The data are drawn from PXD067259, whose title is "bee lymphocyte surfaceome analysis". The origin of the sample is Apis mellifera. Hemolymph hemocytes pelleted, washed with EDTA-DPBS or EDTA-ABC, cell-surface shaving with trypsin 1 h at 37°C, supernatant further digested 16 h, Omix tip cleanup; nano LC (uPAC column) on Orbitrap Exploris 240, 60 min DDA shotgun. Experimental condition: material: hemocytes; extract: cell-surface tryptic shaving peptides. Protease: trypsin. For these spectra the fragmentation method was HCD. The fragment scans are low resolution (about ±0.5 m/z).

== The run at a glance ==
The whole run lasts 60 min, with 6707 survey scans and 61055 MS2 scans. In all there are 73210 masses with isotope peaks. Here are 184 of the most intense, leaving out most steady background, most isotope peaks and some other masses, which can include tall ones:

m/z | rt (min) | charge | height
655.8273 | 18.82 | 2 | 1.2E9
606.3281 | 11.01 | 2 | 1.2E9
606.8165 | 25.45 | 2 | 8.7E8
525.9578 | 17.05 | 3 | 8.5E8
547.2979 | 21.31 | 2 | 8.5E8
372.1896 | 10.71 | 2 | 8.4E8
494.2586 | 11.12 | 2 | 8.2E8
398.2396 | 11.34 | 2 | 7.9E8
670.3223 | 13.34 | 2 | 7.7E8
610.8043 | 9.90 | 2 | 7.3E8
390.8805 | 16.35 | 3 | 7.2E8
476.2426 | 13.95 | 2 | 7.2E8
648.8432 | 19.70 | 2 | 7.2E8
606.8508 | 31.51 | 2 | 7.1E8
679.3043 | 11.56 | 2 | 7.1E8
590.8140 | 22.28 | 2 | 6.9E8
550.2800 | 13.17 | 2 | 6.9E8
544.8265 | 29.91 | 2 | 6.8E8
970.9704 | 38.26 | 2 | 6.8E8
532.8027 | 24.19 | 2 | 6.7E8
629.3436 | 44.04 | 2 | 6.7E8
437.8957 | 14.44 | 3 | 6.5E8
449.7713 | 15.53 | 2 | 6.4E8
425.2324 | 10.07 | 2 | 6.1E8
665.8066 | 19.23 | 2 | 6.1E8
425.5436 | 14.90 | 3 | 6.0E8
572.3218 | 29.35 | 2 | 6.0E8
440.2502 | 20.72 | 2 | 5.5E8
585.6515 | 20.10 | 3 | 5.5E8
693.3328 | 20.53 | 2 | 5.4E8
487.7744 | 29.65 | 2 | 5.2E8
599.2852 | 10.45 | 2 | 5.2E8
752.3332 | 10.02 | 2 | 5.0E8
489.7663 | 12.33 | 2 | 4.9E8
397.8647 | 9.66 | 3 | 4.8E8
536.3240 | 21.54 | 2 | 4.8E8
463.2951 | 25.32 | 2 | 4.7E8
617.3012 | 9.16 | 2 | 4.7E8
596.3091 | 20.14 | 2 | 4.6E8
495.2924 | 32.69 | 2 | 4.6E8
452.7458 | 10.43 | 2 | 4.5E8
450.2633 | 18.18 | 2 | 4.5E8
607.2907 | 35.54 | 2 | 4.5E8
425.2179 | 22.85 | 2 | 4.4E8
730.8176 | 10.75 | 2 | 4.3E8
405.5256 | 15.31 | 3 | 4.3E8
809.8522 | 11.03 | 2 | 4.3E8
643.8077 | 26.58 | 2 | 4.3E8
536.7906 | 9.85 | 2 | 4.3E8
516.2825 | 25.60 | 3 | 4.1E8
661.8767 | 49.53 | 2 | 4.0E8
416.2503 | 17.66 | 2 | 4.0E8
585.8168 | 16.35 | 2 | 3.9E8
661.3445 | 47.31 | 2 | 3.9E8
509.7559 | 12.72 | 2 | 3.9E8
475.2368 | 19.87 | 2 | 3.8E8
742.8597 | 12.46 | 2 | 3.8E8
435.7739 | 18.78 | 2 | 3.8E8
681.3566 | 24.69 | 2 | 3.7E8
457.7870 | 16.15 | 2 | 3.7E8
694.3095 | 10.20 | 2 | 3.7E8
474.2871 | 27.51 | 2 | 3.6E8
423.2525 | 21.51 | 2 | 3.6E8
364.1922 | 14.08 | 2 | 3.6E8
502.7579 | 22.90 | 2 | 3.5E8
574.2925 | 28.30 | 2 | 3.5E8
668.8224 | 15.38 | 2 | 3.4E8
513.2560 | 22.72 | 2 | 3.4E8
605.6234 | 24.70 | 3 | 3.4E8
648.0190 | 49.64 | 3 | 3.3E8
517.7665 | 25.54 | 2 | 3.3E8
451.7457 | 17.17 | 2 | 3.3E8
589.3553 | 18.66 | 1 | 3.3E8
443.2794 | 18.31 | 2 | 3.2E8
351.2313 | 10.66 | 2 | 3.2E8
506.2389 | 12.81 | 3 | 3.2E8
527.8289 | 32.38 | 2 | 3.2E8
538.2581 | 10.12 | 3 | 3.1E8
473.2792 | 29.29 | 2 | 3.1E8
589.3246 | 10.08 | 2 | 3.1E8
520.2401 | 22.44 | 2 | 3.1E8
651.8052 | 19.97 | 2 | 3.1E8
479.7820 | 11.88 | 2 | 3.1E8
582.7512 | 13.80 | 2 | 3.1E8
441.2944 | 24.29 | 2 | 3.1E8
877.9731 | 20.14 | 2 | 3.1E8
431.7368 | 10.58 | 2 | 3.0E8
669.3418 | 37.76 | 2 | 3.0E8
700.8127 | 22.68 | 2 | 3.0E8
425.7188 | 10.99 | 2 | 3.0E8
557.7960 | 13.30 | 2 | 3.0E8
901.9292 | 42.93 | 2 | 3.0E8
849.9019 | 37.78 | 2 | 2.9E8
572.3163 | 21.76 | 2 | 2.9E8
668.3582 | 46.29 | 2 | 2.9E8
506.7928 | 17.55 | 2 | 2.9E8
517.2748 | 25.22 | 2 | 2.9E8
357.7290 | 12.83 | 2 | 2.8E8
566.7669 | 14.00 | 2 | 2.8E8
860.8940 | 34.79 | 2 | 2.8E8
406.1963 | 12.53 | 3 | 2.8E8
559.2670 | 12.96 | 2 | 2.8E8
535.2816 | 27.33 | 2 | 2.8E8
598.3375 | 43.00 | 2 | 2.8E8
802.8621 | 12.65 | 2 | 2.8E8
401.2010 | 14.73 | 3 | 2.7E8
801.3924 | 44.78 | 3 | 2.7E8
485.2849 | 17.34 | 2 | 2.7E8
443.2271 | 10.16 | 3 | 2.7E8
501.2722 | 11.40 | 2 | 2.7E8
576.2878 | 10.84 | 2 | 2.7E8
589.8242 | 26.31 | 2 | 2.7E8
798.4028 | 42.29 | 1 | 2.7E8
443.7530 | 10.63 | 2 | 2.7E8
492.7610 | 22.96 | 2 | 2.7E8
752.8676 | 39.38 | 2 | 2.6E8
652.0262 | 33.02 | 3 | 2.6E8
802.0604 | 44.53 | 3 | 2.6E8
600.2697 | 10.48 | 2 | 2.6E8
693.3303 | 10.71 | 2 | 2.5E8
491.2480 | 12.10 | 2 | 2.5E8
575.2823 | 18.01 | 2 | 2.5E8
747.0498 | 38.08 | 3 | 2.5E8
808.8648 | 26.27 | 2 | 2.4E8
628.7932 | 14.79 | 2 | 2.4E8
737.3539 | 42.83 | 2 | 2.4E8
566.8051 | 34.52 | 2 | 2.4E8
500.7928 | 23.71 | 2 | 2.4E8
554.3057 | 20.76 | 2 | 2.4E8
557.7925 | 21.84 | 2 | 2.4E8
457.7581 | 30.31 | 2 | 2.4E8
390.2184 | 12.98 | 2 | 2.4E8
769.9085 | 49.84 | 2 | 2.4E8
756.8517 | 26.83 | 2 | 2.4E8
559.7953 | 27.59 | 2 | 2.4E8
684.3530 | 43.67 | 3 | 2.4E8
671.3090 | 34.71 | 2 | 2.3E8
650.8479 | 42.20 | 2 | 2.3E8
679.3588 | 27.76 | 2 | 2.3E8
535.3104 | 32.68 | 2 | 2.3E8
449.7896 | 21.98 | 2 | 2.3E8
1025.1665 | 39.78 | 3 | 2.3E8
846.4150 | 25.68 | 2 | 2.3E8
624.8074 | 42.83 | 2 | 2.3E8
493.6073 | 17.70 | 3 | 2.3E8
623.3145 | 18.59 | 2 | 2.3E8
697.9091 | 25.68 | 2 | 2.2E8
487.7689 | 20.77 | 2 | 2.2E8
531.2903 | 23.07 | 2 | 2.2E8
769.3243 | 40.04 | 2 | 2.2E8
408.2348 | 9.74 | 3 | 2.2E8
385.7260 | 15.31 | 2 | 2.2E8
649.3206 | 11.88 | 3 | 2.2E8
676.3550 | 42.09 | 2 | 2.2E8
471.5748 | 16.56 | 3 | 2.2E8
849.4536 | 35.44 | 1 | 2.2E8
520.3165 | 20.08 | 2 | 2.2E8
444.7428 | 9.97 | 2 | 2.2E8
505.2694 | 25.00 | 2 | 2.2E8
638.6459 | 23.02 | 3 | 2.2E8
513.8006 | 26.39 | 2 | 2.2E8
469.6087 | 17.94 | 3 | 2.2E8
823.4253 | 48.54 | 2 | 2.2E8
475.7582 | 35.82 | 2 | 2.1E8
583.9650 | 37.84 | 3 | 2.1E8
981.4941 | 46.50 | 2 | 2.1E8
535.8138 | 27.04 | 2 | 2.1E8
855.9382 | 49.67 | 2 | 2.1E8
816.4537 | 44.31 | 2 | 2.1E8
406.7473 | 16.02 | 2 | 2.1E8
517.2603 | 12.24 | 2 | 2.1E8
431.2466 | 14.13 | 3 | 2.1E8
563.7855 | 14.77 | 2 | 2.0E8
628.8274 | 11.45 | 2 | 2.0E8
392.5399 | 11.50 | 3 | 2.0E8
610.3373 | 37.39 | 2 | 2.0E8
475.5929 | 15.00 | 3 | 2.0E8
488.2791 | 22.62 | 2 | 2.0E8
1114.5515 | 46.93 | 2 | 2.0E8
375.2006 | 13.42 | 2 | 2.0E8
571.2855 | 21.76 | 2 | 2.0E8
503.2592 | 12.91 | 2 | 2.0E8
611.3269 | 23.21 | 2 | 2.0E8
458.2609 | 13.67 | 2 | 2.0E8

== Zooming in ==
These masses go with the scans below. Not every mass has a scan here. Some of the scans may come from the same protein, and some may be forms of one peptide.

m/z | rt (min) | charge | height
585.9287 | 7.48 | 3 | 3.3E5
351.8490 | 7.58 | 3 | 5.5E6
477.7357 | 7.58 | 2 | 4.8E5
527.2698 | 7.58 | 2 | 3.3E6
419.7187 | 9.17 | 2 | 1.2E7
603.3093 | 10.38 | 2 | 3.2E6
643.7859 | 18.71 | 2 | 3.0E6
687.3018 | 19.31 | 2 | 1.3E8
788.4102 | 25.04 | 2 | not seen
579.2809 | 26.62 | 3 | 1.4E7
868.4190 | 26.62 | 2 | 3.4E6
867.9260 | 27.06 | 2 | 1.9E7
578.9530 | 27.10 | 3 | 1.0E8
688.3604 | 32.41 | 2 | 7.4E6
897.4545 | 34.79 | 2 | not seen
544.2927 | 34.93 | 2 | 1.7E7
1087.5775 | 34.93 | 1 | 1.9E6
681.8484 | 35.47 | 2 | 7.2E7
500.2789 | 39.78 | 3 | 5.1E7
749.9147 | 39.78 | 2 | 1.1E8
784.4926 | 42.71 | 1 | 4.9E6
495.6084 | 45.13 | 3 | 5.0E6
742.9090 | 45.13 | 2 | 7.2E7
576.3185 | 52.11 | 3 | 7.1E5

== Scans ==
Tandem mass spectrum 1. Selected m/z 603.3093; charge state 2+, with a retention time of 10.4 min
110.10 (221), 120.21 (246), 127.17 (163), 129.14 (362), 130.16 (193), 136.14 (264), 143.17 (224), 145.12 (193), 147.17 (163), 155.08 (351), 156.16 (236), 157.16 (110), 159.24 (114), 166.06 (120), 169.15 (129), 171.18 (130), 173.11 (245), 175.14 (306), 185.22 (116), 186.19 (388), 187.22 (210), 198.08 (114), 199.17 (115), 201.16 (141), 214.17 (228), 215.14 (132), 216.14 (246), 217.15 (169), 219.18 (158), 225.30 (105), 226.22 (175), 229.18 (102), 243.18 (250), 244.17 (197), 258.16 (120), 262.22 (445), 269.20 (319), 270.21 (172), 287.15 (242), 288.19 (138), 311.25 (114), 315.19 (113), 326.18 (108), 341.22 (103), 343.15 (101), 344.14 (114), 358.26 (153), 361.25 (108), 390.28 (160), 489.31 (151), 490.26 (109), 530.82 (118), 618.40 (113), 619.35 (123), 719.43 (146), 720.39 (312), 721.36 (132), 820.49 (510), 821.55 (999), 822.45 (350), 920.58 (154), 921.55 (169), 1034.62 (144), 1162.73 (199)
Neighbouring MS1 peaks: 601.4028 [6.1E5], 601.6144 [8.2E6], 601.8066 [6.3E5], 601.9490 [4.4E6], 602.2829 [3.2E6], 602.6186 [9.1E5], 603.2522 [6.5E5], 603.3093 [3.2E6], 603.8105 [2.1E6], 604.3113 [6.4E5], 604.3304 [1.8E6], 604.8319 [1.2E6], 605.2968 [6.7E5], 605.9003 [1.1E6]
Matched peaks:
  145.12 a2
  155.08 b2-H2O
  173.11 b2
  175.14 y1
  262.22 y2
  269.20 b3-H2O
  287.15 b3
  358.26 a4 or y3-NH3
  489.31 y4
  618.40 y5
  719.43 y6
  820.49 y7
Hits:
1. ATNVTTENLSR (0.99)

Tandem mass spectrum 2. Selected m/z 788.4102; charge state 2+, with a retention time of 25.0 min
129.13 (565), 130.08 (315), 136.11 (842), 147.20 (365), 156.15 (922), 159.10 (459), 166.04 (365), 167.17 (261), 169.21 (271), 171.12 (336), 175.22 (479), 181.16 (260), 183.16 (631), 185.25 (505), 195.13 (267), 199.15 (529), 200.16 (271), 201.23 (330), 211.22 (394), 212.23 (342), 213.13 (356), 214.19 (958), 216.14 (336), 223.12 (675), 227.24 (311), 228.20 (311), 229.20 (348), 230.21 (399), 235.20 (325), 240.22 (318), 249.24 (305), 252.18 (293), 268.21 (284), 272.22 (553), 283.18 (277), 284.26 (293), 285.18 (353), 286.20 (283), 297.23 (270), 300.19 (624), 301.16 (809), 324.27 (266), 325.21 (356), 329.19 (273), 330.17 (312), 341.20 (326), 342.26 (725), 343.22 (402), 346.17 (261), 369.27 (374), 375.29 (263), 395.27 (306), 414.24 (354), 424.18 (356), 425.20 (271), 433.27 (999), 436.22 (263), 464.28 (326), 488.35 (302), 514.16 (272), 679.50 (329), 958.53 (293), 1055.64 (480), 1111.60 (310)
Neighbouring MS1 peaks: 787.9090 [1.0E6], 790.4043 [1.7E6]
Matched peaks: -
Hits: not identified

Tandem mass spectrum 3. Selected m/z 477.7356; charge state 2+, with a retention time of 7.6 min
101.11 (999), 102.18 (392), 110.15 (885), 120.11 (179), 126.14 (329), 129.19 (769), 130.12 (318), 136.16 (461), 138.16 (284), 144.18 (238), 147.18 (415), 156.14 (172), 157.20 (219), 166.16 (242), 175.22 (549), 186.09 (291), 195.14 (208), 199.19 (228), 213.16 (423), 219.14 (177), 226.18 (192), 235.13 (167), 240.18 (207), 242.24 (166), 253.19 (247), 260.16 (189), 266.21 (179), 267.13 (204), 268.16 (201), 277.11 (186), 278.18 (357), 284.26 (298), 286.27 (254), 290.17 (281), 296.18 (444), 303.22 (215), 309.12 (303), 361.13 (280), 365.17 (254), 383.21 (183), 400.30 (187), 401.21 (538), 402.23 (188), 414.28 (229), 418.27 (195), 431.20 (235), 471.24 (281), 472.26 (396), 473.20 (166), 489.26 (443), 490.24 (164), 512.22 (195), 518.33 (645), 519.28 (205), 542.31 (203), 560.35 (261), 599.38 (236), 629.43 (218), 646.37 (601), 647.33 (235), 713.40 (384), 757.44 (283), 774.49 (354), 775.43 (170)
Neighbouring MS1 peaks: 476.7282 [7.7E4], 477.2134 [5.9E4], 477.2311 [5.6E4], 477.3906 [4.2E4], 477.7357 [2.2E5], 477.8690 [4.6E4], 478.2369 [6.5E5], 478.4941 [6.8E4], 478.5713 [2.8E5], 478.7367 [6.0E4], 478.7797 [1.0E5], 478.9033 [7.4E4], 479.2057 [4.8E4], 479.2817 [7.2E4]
Matched peaks:
  101.11 a2
  110.15 H immonium
  129.19 b2
  147.18 y1
  242.24 b3
  266.21 y2-H2O
  284.26 y2
  542.31 b6
  599.38 y5
  713.40 y6
Hits:
1. GAINADEHK (0.98)

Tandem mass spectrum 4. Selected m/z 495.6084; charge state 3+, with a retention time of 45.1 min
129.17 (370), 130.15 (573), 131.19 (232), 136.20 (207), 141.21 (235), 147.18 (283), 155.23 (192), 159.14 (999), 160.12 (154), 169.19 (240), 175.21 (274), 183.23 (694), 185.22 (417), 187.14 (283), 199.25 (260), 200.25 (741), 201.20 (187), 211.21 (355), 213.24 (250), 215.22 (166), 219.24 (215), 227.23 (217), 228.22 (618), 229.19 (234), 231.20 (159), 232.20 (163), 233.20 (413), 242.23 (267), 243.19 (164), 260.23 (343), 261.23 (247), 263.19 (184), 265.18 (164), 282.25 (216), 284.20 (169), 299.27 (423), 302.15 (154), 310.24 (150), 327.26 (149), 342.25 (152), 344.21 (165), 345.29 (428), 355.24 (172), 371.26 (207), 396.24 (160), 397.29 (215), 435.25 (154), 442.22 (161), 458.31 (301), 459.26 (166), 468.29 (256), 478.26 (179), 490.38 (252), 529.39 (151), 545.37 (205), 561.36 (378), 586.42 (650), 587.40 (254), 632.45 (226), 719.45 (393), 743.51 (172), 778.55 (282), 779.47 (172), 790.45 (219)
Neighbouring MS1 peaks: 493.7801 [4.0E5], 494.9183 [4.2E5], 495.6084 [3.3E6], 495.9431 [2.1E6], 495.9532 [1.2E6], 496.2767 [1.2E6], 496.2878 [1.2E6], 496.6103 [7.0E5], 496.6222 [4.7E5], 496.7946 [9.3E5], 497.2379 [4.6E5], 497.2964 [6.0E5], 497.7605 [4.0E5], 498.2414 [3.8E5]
Matched peaks:
  129.17 y1-H2O
  147.18 y1
  159.14 W immonium
  200.25 a2
  211.21 b2-NH3
  228.22 b2
  242.23 y2-H2O
  260.23 y2
  282.25 b3-NH3
  299.27 b3
  371.26 y3-H2O
  396.24 b4
  490.38 y4
  545.37 y10++
  561.36 y5
  632.45 y6
  719.45 y7
  790.45 y8
Hits:
1. NLAPIWASAATELK (0.99)

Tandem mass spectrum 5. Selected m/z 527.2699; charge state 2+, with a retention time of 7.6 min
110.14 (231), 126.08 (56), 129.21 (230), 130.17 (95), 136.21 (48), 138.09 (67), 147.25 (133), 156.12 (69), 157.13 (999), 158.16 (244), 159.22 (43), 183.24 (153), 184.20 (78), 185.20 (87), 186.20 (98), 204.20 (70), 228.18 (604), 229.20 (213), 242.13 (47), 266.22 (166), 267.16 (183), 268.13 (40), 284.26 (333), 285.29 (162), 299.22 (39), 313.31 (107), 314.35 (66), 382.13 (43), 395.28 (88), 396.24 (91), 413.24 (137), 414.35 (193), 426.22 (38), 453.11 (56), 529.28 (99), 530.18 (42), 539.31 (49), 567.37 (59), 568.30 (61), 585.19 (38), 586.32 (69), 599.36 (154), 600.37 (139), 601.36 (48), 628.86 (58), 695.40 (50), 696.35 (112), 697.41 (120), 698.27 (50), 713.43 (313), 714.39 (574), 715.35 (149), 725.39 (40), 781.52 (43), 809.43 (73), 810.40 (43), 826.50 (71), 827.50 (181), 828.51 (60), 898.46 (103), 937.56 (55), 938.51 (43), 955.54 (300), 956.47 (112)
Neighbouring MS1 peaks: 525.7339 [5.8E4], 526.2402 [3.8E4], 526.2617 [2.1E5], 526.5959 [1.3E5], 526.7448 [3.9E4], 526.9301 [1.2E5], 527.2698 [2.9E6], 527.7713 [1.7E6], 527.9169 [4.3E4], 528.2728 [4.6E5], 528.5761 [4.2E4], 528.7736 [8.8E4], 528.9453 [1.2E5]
Against scan 3, the neutral mass is about 99.07 Da heavier. The two peak together, so the shorter may have broken off the longer in the ion source. Shared peaks include scan 3's y1, y2, y5 and y6. Shifted by that mass: scan 3's b2 to 228.18 (b3 here).
Matched peaks:
  110.14 H immonium
  129.21 a2 or y1-H2O
  147.25 y1
  157.13 b2
  228.18 b3
  266.22 y2-H2O
  267.16 y2-NH3
  284.26 y2
  313.31 a4
  395.28 y3-H2O
  396.24 y3-NH3
  413.24 y3
  599.36 y5
  695.40 y6-H2O
  696.35 y6-NH3
  713.43 y6
  809.43 y7-NH3
  810.40 y7-NH3 M+1
  826.50 y7
  937.56 y9-NH3
Hits:
1. VGAINADEHK (0.99)

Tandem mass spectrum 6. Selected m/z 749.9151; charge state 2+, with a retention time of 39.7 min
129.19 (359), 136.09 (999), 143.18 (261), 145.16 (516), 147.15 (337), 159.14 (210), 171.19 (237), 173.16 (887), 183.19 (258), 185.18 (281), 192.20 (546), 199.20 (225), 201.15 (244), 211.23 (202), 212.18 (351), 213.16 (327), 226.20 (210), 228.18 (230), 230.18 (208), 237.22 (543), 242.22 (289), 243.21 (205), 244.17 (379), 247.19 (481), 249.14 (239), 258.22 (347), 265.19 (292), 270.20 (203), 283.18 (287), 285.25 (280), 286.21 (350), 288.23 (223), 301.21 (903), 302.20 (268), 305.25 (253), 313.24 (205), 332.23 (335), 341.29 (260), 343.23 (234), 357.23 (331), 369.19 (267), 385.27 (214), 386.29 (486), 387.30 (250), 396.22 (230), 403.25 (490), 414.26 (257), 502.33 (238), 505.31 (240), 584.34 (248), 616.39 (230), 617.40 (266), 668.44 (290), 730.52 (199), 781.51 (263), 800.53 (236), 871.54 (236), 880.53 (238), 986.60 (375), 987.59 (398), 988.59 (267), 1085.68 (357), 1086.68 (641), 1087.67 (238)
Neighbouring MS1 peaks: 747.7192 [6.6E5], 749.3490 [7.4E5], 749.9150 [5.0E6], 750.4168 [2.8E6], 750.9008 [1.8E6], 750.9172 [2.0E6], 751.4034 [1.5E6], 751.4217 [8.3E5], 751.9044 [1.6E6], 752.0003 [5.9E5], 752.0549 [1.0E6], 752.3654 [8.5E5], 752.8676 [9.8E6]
Matched peaks:
  129.19 y1-H2O
  145.16 a2
  147.15 y1
  173.16 b2
  226.20 b3-H2O
  244.17 b3
  258.22 y2-NH3
  283.18 b4-H2O
  301.21 b4
  332.23 y3
  385.27 y4-H2O
  386.29 a5 or y4-NH3
  396.22 b5-H2O
  403.25 y4
  414.26 b5
  502.33 y5
  616.39 y6
  800.53 y8
  871.54 y9
  986.60 y10
  1085.68 y11
Hits:
1. TAAGIVDAALNVAGQK (0.99)

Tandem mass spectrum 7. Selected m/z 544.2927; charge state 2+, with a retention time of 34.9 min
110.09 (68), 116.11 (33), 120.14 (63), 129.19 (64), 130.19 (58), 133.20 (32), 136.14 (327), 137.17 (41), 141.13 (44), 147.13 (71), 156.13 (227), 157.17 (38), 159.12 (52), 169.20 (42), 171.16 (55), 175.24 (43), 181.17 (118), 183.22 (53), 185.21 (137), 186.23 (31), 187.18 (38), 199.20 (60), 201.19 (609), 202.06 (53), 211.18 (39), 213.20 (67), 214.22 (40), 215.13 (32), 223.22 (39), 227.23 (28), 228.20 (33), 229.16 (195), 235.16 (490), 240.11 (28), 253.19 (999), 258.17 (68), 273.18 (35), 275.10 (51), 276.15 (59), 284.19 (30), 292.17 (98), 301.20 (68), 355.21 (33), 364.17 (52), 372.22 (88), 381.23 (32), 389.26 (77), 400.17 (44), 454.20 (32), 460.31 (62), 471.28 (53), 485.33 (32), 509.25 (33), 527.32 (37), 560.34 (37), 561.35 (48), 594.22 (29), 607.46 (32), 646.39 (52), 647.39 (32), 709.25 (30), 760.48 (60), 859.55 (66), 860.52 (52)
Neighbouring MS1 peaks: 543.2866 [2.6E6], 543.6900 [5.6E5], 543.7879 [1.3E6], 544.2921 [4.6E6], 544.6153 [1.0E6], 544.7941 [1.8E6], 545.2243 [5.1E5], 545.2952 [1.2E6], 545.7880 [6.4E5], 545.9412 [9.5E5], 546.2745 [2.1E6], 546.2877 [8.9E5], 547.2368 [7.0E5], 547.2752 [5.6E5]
Matched peaks:
  147.13 y1
  159.12 W immonium
  201.19 a2
  211.18 b2-H2O
  229.16 b2
  258.17 y2-H2O
  276.15 y2
  372.22 y3-NH3
  389.26 y3
  460.31 y4
  646.39 y5
  760.48 y6
  859.55 y7
Hits:
1. DIVNWALEK (0.99)

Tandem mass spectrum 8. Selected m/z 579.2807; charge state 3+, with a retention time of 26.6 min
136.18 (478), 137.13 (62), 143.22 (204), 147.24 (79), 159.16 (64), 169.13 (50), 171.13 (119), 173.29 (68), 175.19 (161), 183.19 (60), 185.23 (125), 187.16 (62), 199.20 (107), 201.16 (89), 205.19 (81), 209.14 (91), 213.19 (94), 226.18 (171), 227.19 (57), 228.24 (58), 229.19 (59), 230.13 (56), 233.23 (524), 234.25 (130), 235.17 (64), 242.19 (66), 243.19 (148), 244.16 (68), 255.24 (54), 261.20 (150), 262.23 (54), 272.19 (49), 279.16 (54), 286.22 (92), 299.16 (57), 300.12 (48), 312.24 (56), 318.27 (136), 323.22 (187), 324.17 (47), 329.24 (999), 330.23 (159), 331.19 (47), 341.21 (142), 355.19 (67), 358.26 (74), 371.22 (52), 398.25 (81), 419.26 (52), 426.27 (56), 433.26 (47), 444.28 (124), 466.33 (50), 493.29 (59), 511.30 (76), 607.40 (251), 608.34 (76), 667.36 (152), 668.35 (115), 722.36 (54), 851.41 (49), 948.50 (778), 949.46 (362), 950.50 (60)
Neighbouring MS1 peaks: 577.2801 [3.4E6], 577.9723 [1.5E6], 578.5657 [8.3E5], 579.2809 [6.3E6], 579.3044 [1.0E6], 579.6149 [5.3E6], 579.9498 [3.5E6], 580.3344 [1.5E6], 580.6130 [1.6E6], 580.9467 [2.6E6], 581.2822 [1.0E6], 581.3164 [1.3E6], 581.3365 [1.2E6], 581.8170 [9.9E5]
Matched peaks:
  136.18 Y immonium
  175.19 y1
  233.23 a2
  243.19 b2-H2O
  255.24 y2-NH3
  261.20 b2
  272.19 y2
  312.24 y3-NH3
  318.27 b3
  329.24 y3
  444.28 y4
  607.40 y5
  608.34 y5 M+1
  722.36 y6
  851.41 y7
  948.50 y8
  949.46 y8 M+1
Hits:
1. IFGIDNKPEDYN[Deamidated]GPR (0.98)

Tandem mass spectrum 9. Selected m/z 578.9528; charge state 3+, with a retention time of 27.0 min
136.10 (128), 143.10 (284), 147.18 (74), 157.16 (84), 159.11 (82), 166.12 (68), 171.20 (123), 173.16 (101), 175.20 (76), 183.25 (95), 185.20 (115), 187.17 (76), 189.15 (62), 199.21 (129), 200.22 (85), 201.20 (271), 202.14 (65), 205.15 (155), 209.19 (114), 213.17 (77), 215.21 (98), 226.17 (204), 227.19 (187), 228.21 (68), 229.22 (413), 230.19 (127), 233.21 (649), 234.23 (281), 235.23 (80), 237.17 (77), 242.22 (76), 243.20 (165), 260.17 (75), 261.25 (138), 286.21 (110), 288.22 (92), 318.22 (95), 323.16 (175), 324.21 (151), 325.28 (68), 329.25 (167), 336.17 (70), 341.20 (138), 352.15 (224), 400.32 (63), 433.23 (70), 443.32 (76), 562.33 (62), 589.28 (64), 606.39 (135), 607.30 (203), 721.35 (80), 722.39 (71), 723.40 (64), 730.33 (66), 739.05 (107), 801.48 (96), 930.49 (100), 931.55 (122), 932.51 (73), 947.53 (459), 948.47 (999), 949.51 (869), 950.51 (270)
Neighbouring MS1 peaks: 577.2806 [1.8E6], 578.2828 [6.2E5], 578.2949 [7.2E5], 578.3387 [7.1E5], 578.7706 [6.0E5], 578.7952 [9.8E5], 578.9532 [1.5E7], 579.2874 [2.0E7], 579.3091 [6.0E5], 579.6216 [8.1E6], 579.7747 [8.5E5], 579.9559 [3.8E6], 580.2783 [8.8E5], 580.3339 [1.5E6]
Compared with scan 8, the neutral mass is about 0.98 Da lighter. Recurring here: scan 8's b2, b3, y1 and y3.
Matched peaks:
  136.10 Y immonium
  157.16 y1-H2O
  175.20 y1
  233.21 a2
  243.20 b2-H2O
  261.25 b2
  318.22 b3
  329.25 y3
  589.28 y5-NH3
  606.39 y5
  721.35 y6
  947.53 y8
Hits:
1. IFGIDNKPEDYNGPR (0.99)

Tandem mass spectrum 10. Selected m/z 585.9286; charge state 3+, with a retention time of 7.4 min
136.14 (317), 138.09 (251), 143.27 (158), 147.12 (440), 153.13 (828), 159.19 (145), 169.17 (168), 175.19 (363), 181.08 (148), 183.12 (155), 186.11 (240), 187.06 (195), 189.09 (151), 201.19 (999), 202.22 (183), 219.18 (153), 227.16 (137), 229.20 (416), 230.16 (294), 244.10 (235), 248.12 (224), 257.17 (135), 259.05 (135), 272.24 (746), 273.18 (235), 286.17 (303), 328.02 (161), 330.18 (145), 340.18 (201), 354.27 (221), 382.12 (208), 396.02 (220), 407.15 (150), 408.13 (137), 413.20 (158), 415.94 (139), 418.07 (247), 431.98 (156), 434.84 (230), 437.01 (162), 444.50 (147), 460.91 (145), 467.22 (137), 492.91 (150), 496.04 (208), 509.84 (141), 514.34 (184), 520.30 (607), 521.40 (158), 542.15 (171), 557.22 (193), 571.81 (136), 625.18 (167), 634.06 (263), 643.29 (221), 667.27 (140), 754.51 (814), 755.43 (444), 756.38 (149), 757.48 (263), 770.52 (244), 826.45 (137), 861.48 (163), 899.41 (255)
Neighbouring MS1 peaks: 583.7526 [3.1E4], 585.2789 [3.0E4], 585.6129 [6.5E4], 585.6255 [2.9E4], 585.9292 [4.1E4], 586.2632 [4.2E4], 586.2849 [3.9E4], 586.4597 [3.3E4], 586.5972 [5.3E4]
Matched peaks:
  147.12 y1
  244.10 b3
  248.12 y2
  520.30 y5
  521.40 y5 M+1
  643.29 y14++
  754.51 y7
  755.43 y7 M+1
Hits:
1. GGEPMGSGGSNAPHGTNTK (0.90)

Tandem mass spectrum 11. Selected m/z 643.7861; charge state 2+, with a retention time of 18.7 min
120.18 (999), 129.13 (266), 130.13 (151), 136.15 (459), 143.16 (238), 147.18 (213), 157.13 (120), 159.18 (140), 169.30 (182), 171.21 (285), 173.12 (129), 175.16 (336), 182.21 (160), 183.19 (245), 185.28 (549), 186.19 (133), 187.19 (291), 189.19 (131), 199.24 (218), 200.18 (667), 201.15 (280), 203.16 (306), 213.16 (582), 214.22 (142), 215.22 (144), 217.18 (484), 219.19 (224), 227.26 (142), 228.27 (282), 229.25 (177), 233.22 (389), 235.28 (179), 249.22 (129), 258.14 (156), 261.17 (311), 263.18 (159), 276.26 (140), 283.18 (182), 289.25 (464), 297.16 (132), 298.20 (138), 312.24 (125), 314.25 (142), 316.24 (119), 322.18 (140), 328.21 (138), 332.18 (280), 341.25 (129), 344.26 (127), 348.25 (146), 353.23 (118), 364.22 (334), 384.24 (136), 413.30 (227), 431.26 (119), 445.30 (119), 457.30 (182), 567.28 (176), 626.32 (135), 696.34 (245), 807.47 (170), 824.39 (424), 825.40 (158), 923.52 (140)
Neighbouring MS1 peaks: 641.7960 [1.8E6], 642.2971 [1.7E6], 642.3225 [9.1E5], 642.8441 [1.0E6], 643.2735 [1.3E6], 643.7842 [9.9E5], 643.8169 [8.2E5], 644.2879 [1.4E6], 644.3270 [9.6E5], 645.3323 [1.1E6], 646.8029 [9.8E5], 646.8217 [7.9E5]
Matched peaks:
  120.18 F immonium
  136.15 Y immonium
  157.13 y1-H2O
  175.16 y1
  189.19 a2
  217.18 b2
  289.25 y3
  364.22 b3
  445.30 b4-H2O
  567.28 y5
  696.34 y6
  824.39 y7
  825.40 y7 M+1
  923.52 y8
Hits:
1. TDFVQEYDGGR (0.99)

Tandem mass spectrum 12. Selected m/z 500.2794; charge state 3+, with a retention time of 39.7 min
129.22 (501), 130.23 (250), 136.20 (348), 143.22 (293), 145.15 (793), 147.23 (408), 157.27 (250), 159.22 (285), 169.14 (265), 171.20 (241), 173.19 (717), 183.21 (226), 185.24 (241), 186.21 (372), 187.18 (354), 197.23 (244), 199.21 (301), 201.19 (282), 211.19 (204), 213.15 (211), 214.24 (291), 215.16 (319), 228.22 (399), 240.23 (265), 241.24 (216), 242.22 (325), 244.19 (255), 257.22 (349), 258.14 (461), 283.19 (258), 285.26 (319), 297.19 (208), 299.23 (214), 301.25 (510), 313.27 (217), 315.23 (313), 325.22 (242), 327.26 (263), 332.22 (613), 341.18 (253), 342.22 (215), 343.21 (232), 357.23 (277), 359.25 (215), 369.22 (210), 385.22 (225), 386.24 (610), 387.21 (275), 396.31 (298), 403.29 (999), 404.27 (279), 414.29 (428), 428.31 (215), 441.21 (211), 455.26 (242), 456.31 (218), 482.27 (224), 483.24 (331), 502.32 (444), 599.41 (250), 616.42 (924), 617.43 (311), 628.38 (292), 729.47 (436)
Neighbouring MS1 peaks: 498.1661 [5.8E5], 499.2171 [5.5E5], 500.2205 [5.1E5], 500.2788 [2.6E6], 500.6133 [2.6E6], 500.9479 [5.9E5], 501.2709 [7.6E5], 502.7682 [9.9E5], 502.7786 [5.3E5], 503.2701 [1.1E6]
Same neutral mass as scan 6, at another charge and at about the same time. The peaks in common include that scan's b3, b4, b5, y1, y3, y4, y5 and y6.
Matched peaks:
  145.15 a2
  147.23 y1
  173.19 b2
  244.19 b3
  257.22 y2-H2O
  283.19 b4-H2O
  301.25 b4
  332.22 y3
  396.31 b5-H2O
  403.29 y4
  404.27 y4 M+1
  414.29 b5
  502.32 y5
  599.41 y6-NH3
  616.42 y6
  617.43 y6 M+1
  628.38 b7 or y13++
  729.47 y7
Hits:
1. TAAGIVDAALNVAGQK (0.99)

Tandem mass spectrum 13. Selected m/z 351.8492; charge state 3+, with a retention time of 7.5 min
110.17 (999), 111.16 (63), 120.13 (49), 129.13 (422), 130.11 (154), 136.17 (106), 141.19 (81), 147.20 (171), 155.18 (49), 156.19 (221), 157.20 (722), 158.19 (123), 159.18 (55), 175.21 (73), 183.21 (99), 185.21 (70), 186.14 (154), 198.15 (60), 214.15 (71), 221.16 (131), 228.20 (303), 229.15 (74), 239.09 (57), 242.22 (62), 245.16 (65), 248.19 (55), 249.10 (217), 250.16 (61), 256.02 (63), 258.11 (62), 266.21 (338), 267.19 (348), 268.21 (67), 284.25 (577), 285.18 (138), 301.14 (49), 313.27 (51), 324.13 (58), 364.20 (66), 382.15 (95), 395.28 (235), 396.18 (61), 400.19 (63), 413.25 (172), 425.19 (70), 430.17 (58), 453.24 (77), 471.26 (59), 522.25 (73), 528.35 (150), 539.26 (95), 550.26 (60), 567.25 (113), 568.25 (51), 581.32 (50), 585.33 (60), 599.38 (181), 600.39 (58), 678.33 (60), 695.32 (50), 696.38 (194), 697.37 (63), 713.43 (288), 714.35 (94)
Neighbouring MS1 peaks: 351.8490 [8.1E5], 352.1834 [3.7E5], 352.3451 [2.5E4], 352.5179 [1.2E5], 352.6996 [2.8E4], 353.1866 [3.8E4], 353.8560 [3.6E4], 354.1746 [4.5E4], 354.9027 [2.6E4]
The same neutral mass as scan 5, at another charge and at about the same time. Recurring here: scan 5's b2, y1, y2, y3, y5 and y6.
Matched peaks:
  110.17 H immonium
  129.13 a2 or y1-H2O
  147.20 y1
  157.20 b2
  228.20 b3 or b5++
  266.21 y2-H2O
  267.19 y2-NH3
  284.25 y2
  395.28 y3-H2O
  396.18 y3-H2O M+1
  413.25 y3
  528.35 y4
  599.38 y5
  600.39 y5 M+1
  696.38 y6-NH3
  697.37 y6-NH3 M+1
  713.43 y6
  714.35 y6 M+1
Hits:
1. VGAINADEHK (0.99)

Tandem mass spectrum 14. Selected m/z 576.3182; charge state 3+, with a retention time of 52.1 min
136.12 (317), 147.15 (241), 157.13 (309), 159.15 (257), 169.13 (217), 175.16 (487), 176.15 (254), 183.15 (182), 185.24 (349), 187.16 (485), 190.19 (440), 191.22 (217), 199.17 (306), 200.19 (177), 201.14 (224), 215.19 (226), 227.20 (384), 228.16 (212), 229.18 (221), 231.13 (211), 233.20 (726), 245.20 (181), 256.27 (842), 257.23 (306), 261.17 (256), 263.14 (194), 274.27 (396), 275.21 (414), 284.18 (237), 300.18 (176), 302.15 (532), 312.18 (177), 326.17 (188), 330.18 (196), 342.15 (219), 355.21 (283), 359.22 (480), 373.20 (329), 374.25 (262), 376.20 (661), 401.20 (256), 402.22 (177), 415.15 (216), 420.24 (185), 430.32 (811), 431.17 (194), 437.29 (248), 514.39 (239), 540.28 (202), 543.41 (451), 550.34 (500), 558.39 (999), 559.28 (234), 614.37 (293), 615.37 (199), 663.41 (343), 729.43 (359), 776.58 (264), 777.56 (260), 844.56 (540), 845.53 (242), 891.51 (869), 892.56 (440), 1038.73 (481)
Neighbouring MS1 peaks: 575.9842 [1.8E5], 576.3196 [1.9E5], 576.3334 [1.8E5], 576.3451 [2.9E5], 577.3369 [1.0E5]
Matched peaks:
  157.13 y1-H2O
  175.16 y1
  229.18 y2-NH3
  540.28 b12-H2O++
  550.34 y11++
  729.43 y7
  844.56 y8
  845.53 y8 M+1
Hits:
1. TAAGIVDAALN[Deamidated]VAGQKAR (0.50)

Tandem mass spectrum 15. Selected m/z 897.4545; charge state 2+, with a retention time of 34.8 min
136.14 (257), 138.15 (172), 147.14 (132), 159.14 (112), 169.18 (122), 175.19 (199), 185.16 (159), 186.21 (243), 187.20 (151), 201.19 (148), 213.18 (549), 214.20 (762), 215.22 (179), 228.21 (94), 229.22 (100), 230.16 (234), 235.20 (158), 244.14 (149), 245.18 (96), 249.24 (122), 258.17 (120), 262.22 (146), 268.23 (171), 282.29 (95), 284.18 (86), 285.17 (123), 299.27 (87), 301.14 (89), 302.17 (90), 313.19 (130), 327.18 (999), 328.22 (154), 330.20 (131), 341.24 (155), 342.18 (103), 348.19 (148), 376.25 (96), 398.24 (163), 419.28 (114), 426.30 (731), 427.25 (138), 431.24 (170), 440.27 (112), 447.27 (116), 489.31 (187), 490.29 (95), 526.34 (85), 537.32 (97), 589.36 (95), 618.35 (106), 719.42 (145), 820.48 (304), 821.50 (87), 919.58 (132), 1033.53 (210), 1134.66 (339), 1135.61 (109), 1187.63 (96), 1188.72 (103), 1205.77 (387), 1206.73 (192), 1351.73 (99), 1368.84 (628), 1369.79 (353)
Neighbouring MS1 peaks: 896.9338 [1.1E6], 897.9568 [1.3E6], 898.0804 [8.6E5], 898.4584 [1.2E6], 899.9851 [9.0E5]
Relative to scan 1, this peptide measures about 588.29 Da heavier. Shared peaks include scan 1's y1, y2, y4, y5, y6 and y7.
Matched peaks:
  136.14 Y immonium
  175.19 y1
  185.16 a2
  213.18 b2
  262.22 y2
  299.27 a3
  327.18 b3
  398.24 a4
  426.30 b4
  427.25 b4 M+1
  489.31 y4
  589.36 b5
  618.35 y5
  719.42 y6
  820.48 y7
  821.50 y7 M+1
  919.58 y8
  1033.53 y9
  1134.66 y10
  1135.61 y10 M+1
  1187.63 y11-H2O
  1205.77 y11
  1206.73 y11 M+1
  1351.73 y12-NH3
  1368.84 y12
  1369.79 y12 M+1
Hits:
1. [Acetyl]-AVNVYATNVTTENLSR (0.99)

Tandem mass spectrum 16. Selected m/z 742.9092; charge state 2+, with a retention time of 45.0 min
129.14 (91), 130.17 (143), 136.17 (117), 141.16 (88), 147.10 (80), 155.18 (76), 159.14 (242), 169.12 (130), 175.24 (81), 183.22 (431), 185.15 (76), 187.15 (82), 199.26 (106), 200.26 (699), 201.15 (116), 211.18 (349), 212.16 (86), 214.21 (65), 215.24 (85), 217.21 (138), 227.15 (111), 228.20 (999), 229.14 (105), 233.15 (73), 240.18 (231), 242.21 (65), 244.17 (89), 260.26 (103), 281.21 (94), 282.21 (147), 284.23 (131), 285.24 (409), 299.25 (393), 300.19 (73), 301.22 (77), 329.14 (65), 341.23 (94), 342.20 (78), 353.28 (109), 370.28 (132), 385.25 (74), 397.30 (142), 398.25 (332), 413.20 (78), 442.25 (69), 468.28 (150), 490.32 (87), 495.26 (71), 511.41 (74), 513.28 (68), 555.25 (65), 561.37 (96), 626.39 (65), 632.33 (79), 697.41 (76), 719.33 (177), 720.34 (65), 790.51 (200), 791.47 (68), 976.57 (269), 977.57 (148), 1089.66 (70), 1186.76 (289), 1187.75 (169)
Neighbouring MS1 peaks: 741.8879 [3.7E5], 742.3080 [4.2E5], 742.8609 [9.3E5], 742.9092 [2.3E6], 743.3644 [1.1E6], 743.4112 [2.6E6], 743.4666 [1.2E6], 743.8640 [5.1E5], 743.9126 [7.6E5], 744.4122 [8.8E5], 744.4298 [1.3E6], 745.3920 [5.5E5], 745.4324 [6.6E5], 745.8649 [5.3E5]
Same neutral mass as scan 4, at another charge and at about the same time. The peaks in common include scan 4's b3, y1, y2, y4, y5, y6, y7 and y8.
Matched peaks:
  129.14 y1-H2O
  130.17 y1-NH3
  147.10 y1
  159.14 W immonium
  200.26 a2
  211.18 b2-NH3
  228.20 b2
  242.21 y2-H2O
  260.26 y2
  281.21 b3-H2O
  282.21 b3-NH3
  299.25 b3
  490.32 y4
  561.37 y5
  632.33 y6
  719.33 y7
  720.34 y7 M+1
  790.51 y8
  791.47 y8 M+1
  976.57 y9
  1089.66 y10
  1186.76 y11
  1187.75 y11 M+1
Hits:
1. NLAPIWASAATELK (0.99)

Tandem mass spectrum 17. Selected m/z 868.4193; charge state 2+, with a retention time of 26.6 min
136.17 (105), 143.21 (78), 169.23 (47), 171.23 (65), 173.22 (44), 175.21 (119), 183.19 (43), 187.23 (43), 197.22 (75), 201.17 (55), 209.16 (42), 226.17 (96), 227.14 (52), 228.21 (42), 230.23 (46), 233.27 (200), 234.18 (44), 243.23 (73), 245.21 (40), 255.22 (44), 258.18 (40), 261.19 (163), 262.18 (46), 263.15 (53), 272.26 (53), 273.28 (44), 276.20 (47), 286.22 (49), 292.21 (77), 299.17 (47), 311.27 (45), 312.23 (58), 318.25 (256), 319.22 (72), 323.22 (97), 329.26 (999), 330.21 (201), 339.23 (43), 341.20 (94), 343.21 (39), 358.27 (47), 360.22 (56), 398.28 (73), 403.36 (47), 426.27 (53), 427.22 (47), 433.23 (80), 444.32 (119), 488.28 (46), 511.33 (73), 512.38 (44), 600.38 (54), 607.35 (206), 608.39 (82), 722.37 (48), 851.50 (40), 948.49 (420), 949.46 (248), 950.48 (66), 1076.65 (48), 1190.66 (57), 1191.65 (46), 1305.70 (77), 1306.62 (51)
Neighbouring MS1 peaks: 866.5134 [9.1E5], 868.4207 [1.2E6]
The same neutral mass as scan 8, at another charge and at about the same time. The peaks in common include that scan's y1, y2, y3, y4, y5, y6, y7 and y8.
Matched peaks:
  136.17 Y immonium
  175.21 y1
  233.27 a2
  243.23 b2-H2O
  255.22 y2-NH3
  261.19 b2
  272.26 y2
  311.27 y3-H2O
  312.23 y3-NH3
  318.25 b3
  329.26 y3
  403.36 a4
  444.32 y4
  607.35 y5
  608.39 y5 M+1
  722.37 y6
  851.50 y7
  948.49 y8
  949.46 y8 M+1
  1076.65 y9
  1190.66 y10
  1191.65 y10 M+1
  1305.70 y11
  1306.62 y11 M+1
Hits:
1. IFGIDNKPEDYN[Deamidated]GPR (0.98)

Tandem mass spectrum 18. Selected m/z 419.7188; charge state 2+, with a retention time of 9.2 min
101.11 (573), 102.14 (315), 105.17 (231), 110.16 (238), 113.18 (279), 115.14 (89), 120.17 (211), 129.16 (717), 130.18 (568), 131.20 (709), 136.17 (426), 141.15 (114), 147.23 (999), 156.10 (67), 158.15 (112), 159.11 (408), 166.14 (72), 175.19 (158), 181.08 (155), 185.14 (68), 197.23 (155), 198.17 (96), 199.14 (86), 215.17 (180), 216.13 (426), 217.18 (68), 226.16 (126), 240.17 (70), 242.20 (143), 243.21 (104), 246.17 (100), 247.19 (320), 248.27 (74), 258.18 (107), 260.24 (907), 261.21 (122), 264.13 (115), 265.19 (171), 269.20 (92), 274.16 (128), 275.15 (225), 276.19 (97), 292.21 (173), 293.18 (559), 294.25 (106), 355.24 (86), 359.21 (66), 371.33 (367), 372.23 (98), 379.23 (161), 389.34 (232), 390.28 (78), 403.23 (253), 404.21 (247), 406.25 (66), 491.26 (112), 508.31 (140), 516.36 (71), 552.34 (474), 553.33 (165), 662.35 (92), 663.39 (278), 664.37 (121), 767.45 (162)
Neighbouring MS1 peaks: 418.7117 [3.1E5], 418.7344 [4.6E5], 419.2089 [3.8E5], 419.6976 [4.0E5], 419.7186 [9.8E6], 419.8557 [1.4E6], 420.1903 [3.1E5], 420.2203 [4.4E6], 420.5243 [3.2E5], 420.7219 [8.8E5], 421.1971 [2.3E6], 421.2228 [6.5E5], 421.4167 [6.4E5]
Matched peaks:
  129.16 y1-H2O
  131.20 a2
  136.17 Y immonium
  141.15 b2-H2O
  147.23 y1
  159.11 b2
  242.20 y2-H2O
  260.24 y2
  269.20 b3-H2O
  389.34 y3
  390.28 y3 M+1
  552.34 y4
  553.33 y4 M+1
  662.35 y5-H2O
  663.39 y5-NH3
  664.37 y5-NH3 M+1
  767.45 y6
Hits:
1. ASQYEIK (0.99)

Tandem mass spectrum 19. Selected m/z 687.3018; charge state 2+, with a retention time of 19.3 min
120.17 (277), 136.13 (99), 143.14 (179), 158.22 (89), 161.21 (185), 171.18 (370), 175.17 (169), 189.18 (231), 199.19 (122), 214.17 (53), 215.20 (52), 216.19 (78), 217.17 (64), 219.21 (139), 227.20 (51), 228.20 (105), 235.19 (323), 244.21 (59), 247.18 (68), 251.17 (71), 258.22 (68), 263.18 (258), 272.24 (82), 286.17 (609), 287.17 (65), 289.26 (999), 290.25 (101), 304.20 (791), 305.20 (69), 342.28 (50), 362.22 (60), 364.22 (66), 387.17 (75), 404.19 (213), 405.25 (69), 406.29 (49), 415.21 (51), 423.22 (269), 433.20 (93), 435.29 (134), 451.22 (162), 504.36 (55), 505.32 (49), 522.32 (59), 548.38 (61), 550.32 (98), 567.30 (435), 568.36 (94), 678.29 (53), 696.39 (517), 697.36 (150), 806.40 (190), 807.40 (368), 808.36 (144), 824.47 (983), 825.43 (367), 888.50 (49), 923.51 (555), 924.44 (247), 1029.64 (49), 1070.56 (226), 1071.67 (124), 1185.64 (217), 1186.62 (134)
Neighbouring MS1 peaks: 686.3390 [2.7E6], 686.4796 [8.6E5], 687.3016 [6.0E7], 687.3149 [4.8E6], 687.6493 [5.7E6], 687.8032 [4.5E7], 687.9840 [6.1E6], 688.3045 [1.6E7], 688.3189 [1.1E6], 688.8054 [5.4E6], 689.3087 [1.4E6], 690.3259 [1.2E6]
Relative to scan 11, the neutral mass is about 87.03 Da heavier. Shared peaks include that scan's y1, y3, y5, y6, y7 and y8. Moved by the same mass: scan 11's b2 to 304.20 (b3 here), b3 to 451.22 (b4 here).
Matched peaks:
  120.17 F immonium
  136.13 Y immonium
  158.22 y1-NH3
  161.21 a2
  171.18 b2-H2O
  175.17 y1
  189.18 b2
  214.17 y2-H2O
  272.24 y3-NH3
  286.17 b3-H2O
  289.26 y3
  304.20 b3
  387.17 y4-NH3
  404.19 y4
  405.25 y4 M+1
  423.22 a4
  433.20 b4-H2O
  451.22 b4
  522.32 a5
  550.32 b5
  567.30 y5
  568.36 y5 M+1
  696.39 y6
  697.36 y6 M+1
  806.40 y7-H2O
  807.40 b7
  808.36 b7 M+1
  824.47 y7
  825.43 y7 M+1
  923.51 y8
  924.44 y8 M+1
  1070.56 y9
  1071.67 y9 M+1
  1185.64 y10
  1186.62 y10 M+1
Hits:
1. STDFVQEYDGGR (0.99)

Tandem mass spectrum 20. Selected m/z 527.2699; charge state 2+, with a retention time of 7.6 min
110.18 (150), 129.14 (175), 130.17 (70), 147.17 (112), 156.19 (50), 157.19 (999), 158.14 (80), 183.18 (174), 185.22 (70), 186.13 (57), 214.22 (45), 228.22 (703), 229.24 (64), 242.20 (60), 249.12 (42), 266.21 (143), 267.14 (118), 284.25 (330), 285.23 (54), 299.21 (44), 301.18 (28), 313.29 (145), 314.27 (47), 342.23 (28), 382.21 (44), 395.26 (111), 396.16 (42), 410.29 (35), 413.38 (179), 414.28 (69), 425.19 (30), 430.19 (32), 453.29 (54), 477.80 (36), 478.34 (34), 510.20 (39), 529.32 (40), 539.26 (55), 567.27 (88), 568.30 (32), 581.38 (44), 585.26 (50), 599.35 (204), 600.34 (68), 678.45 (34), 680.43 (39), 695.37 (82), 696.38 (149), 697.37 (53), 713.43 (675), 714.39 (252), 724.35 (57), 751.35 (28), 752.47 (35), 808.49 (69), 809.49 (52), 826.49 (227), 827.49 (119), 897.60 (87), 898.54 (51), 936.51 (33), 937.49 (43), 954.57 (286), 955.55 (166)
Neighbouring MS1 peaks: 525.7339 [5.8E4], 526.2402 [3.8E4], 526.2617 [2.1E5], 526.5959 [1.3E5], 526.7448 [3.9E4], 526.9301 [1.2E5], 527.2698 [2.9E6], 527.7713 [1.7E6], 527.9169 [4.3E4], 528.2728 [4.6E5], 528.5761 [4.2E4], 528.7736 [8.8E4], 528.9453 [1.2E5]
The same precursor as scan 5 and at about the same time. Shared peaks include that scan's b2, b3, y1, y2, y3, y5, y6 and y7.
Matched peaks:
  110.18 H immonium
  129.14 a2 or y1-H2O
  147.17 y1
  157.19 b2
  228.22 b3
  266.21 y2-H2O
  284.25 y2
  313.29 a4
  395.26 y3-H2O
  396.16 y3-H2O M+1
  413.38 y3
  414.28 y3 M+1
  477.80 y9++
  581.38 y5-H2O
  599.35 y5
  600.34 y5 M+1
  695.37 y6-H2O
  696.38 y6-NH3
  697.37 y6-NH3 M+1
  713.43 y6
  714.39 y6 M+1
  752.47 b8-H2O
  808.49 y7-H2O
  826.49 y7
  827.49 y7 M+1
  897.60 y8
  898.54 y8 M+1
  936.51 y9-H2O
  937.49 y9-NH3
  954.57 y9
  955.55 y9 M+1
Hits:
1. VGAINADEHK (0.99)

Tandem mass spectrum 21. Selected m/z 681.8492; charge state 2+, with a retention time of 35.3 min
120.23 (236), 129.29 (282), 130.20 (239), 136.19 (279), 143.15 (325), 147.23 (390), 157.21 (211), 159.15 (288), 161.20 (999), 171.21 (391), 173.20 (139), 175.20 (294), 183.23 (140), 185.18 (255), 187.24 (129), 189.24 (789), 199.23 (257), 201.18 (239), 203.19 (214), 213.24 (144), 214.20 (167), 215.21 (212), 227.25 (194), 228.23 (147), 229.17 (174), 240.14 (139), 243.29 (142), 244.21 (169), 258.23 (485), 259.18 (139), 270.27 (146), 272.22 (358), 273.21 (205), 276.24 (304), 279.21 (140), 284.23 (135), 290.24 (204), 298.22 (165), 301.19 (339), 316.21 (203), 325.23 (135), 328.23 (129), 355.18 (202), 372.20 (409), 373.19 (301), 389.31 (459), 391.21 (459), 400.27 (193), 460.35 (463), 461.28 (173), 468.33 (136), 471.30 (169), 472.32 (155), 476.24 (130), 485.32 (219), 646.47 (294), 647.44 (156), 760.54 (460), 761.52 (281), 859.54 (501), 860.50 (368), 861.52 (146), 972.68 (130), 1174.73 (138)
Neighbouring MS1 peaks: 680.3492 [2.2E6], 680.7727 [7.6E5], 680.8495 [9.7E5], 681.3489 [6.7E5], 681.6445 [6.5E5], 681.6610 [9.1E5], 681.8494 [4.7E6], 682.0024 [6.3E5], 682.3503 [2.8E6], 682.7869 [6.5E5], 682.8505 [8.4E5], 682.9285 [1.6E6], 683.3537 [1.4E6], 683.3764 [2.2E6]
Relative to scan 7, this peptide measures about 275.11 Da heavier. Recurring here: that scan's y1, y3, y4, y5, y6 and y7.
Matched peaks:
  129.29 y1-H2O
  147.23 y1
  159.15 W immonium
  161.20 a2
  171.21 b2-H2O
  189.24 b2
  258.23 b3-H2O
  276.24 y2 or b3
  389.31 y3
  391.21 b4
  460.35 y4
  461.28 y4 M+1
  476.24 a5
  646.47 y5
  647.44 y5 M+1
  760.54 y6
  761.52 y6 M+1
  859.54 y7
  972.68 y8
  1174.73 y10
Hits:
1. TSSDIVNWALEK (0.99)

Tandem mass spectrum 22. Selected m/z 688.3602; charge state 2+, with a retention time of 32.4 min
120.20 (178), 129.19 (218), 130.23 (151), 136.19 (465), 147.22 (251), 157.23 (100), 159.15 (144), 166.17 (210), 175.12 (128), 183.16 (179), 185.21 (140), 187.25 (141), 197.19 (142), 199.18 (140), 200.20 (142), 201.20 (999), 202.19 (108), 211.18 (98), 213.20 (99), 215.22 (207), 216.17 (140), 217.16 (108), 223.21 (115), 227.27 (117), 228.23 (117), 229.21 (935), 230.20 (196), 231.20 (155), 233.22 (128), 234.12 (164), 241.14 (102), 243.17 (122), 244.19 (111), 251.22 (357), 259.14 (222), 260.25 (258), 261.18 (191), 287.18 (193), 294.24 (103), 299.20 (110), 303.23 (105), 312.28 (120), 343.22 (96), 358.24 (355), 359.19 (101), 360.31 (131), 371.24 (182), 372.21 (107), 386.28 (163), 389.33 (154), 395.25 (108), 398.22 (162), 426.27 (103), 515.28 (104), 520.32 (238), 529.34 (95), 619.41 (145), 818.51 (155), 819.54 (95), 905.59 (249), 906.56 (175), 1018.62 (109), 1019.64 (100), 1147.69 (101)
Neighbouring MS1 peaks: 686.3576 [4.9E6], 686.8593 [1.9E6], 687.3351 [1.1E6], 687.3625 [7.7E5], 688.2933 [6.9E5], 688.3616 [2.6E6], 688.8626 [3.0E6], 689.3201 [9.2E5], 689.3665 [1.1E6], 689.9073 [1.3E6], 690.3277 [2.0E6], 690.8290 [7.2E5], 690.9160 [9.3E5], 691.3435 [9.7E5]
Matched peaks:
  129.19 y1-H2O
  147.22 y1
  201.20 a2
  211.18 b2-H2O
  229.21 b2
  260.25 y2
  358.24 b3
  359.19 b3 M+1
  389.33 y3
  520.32 y4
  619.41 y5
  818.51 y7
  819.54 y7 M+1
  905.59 y8
  906.56 y8 M+1
  1018.62 y9
  1147.69 y10
Hits:
1. VEELSAQVMELK (0.99)

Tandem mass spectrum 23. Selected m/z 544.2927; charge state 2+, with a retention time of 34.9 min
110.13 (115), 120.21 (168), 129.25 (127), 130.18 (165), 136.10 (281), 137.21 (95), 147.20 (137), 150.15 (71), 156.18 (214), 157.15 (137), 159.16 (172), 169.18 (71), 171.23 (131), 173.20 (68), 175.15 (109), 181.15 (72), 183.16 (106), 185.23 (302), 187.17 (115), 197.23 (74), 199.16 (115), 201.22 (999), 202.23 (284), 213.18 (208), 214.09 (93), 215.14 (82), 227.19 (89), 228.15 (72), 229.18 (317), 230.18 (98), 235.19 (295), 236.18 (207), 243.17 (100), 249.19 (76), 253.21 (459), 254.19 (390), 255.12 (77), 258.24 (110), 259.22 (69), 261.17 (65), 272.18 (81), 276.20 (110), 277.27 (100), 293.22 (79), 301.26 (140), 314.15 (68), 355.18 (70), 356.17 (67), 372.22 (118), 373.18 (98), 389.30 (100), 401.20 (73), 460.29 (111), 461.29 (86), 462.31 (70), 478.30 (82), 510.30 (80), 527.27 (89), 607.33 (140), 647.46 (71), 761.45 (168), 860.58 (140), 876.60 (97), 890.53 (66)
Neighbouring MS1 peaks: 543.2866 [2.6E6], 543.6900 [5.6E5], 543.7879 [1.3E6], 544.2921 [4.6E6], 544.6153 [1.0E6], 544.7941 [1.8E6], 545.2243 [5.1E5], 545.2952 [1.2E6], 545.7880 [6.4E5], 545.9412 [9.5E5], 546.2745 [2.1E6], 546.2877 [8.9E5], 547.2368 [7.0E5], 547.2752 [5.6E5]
Same precursor as scan 7 and at about the same time. The peaks in common include scan 7's b2, y1, y2, y3 and y4.
Matched peaks:
  147.20 y1
  159.16 W immonium
  201.22 a2
  229.18 b2
  258.24 y2-H2O
  276.20 y2
  389.30 y3
  460.29 y4
Hits:
1. DIVNWALEK (0.99)

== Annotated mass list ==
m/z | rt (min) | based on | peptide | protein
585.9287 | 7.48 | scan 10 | GGEPMGSGGSNAPHGTNTK | Microtubule-associated protein RP/EB family member 1 isoform X1 (A0A7M7LQW1)
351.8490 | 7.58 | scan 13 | VGAINADEHK | protein disulfide-isomerase (A0A7M7R900)
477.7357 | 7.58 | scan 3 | GAINADEHK | protein disulfide-isomerase (A0A7M7R900)
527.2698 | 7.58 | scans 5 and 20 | VGAINADEHK | protein disulfide-isomerase (A0A7M7R900)
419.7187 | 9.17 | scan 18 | ASQYEIK | protein disulfide-isomerase (A0A7M7R900)
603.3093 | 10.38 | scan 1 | ATNVTTENLSR | Microtubule-associated protein RP/EB family member 1 isoform X1 (A0A7M7LQW1)
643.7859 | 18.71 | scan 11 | TDFVQEYDGGR | protein disulfide-isomerase (A0A7M7R900)
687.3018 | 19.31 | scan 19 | STDFVQEYDGGR | protein disulfide-isomerase (A0A7M7R900)
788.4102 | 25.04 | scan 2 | unknown | -
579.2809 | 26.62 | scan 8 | IFGIDNKPEDYN[Deamidated]GPR | protein disulfide-isomerase (A0A7M7R900)
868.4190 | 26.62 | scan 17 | IFGIDNKPEDYN[Deamidated]GPR | protein disulfide-isomerase (A0A7M7R900)
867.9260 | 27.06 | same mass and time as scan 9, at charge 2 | IFGIDNKPEDYNGPR | protein disulfide-isomerase (A0A7M7R900)
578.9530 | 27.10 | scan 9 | IFGIDNKPEDYNGPR | protein disulfide-isomerase (A0A7M7R900)
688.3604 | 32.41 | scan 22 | VEELSAQVMELK | Microtubule-associated protein RP/EB family member 1 isoform X1 (A0A7M7LQW1)
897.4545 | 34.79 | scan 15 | [Acetyl]-AVNVYATNVTTENLSR | Microtubule-associated protein RP/EB family member 1 isoform X1 (A0A7M7LQW1)
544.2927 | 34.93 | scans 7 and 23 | DIVNWALEK | protein disulfide-isomerase (A0A7M7R900)
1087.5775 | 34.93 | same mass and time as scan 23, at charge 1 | DIVNWALEK | protein disulfide-isomerase (A0A7M7R900)
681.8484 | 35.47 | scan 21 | TSSDIVNWALEK | protein disulfide-isomerase (A0A7M7R900)
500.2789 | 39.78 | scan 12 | TAAGIVDAALNVAGQK | protein disulfide-isomerase (A0A7M7R900)
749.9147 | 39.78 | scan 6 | TAAGIVDAALNVAGQK | protein disulfide-isomerase (A0A7M7R900)
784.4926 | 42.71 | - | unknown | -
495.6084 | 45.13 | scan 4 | NLAPIWASAATELK | protein disulfide-isomerase (A0A7M7R900)
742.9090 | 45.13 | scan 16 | NLAPIWASAATELK | protein disulfide-isomerase (A0A7M7R900)
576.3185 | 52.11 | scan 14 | TAAGIVDAALN[Deamidated]VAGQKAR (uncertain) | protein disulfide-isomerase (A0A7M7R900), if the peptide is right

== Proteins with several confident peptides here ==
- Scans 1, 10, 15 and 22: 4 peptides of Microtubule-associated protein RP/EB family member 1 isoform X1 (LOC411371, A0A7M7LQW1). These scans cover residues 2-17, 132-150 and 206-217 of its 286 residues.
- Scans 3, 4, 5, 6, 7, 8, 9, 11, 12, 13, 16, 17, 18, 19, 20, 21 and 23: 10 peptides of protein disulfide-isomerase (412526, A0A7M7R900). These scans cover residues 74-83, 99-129, 184-197, 214-220 and 234-257 of its 427 residues. Scan 14 may belong here too.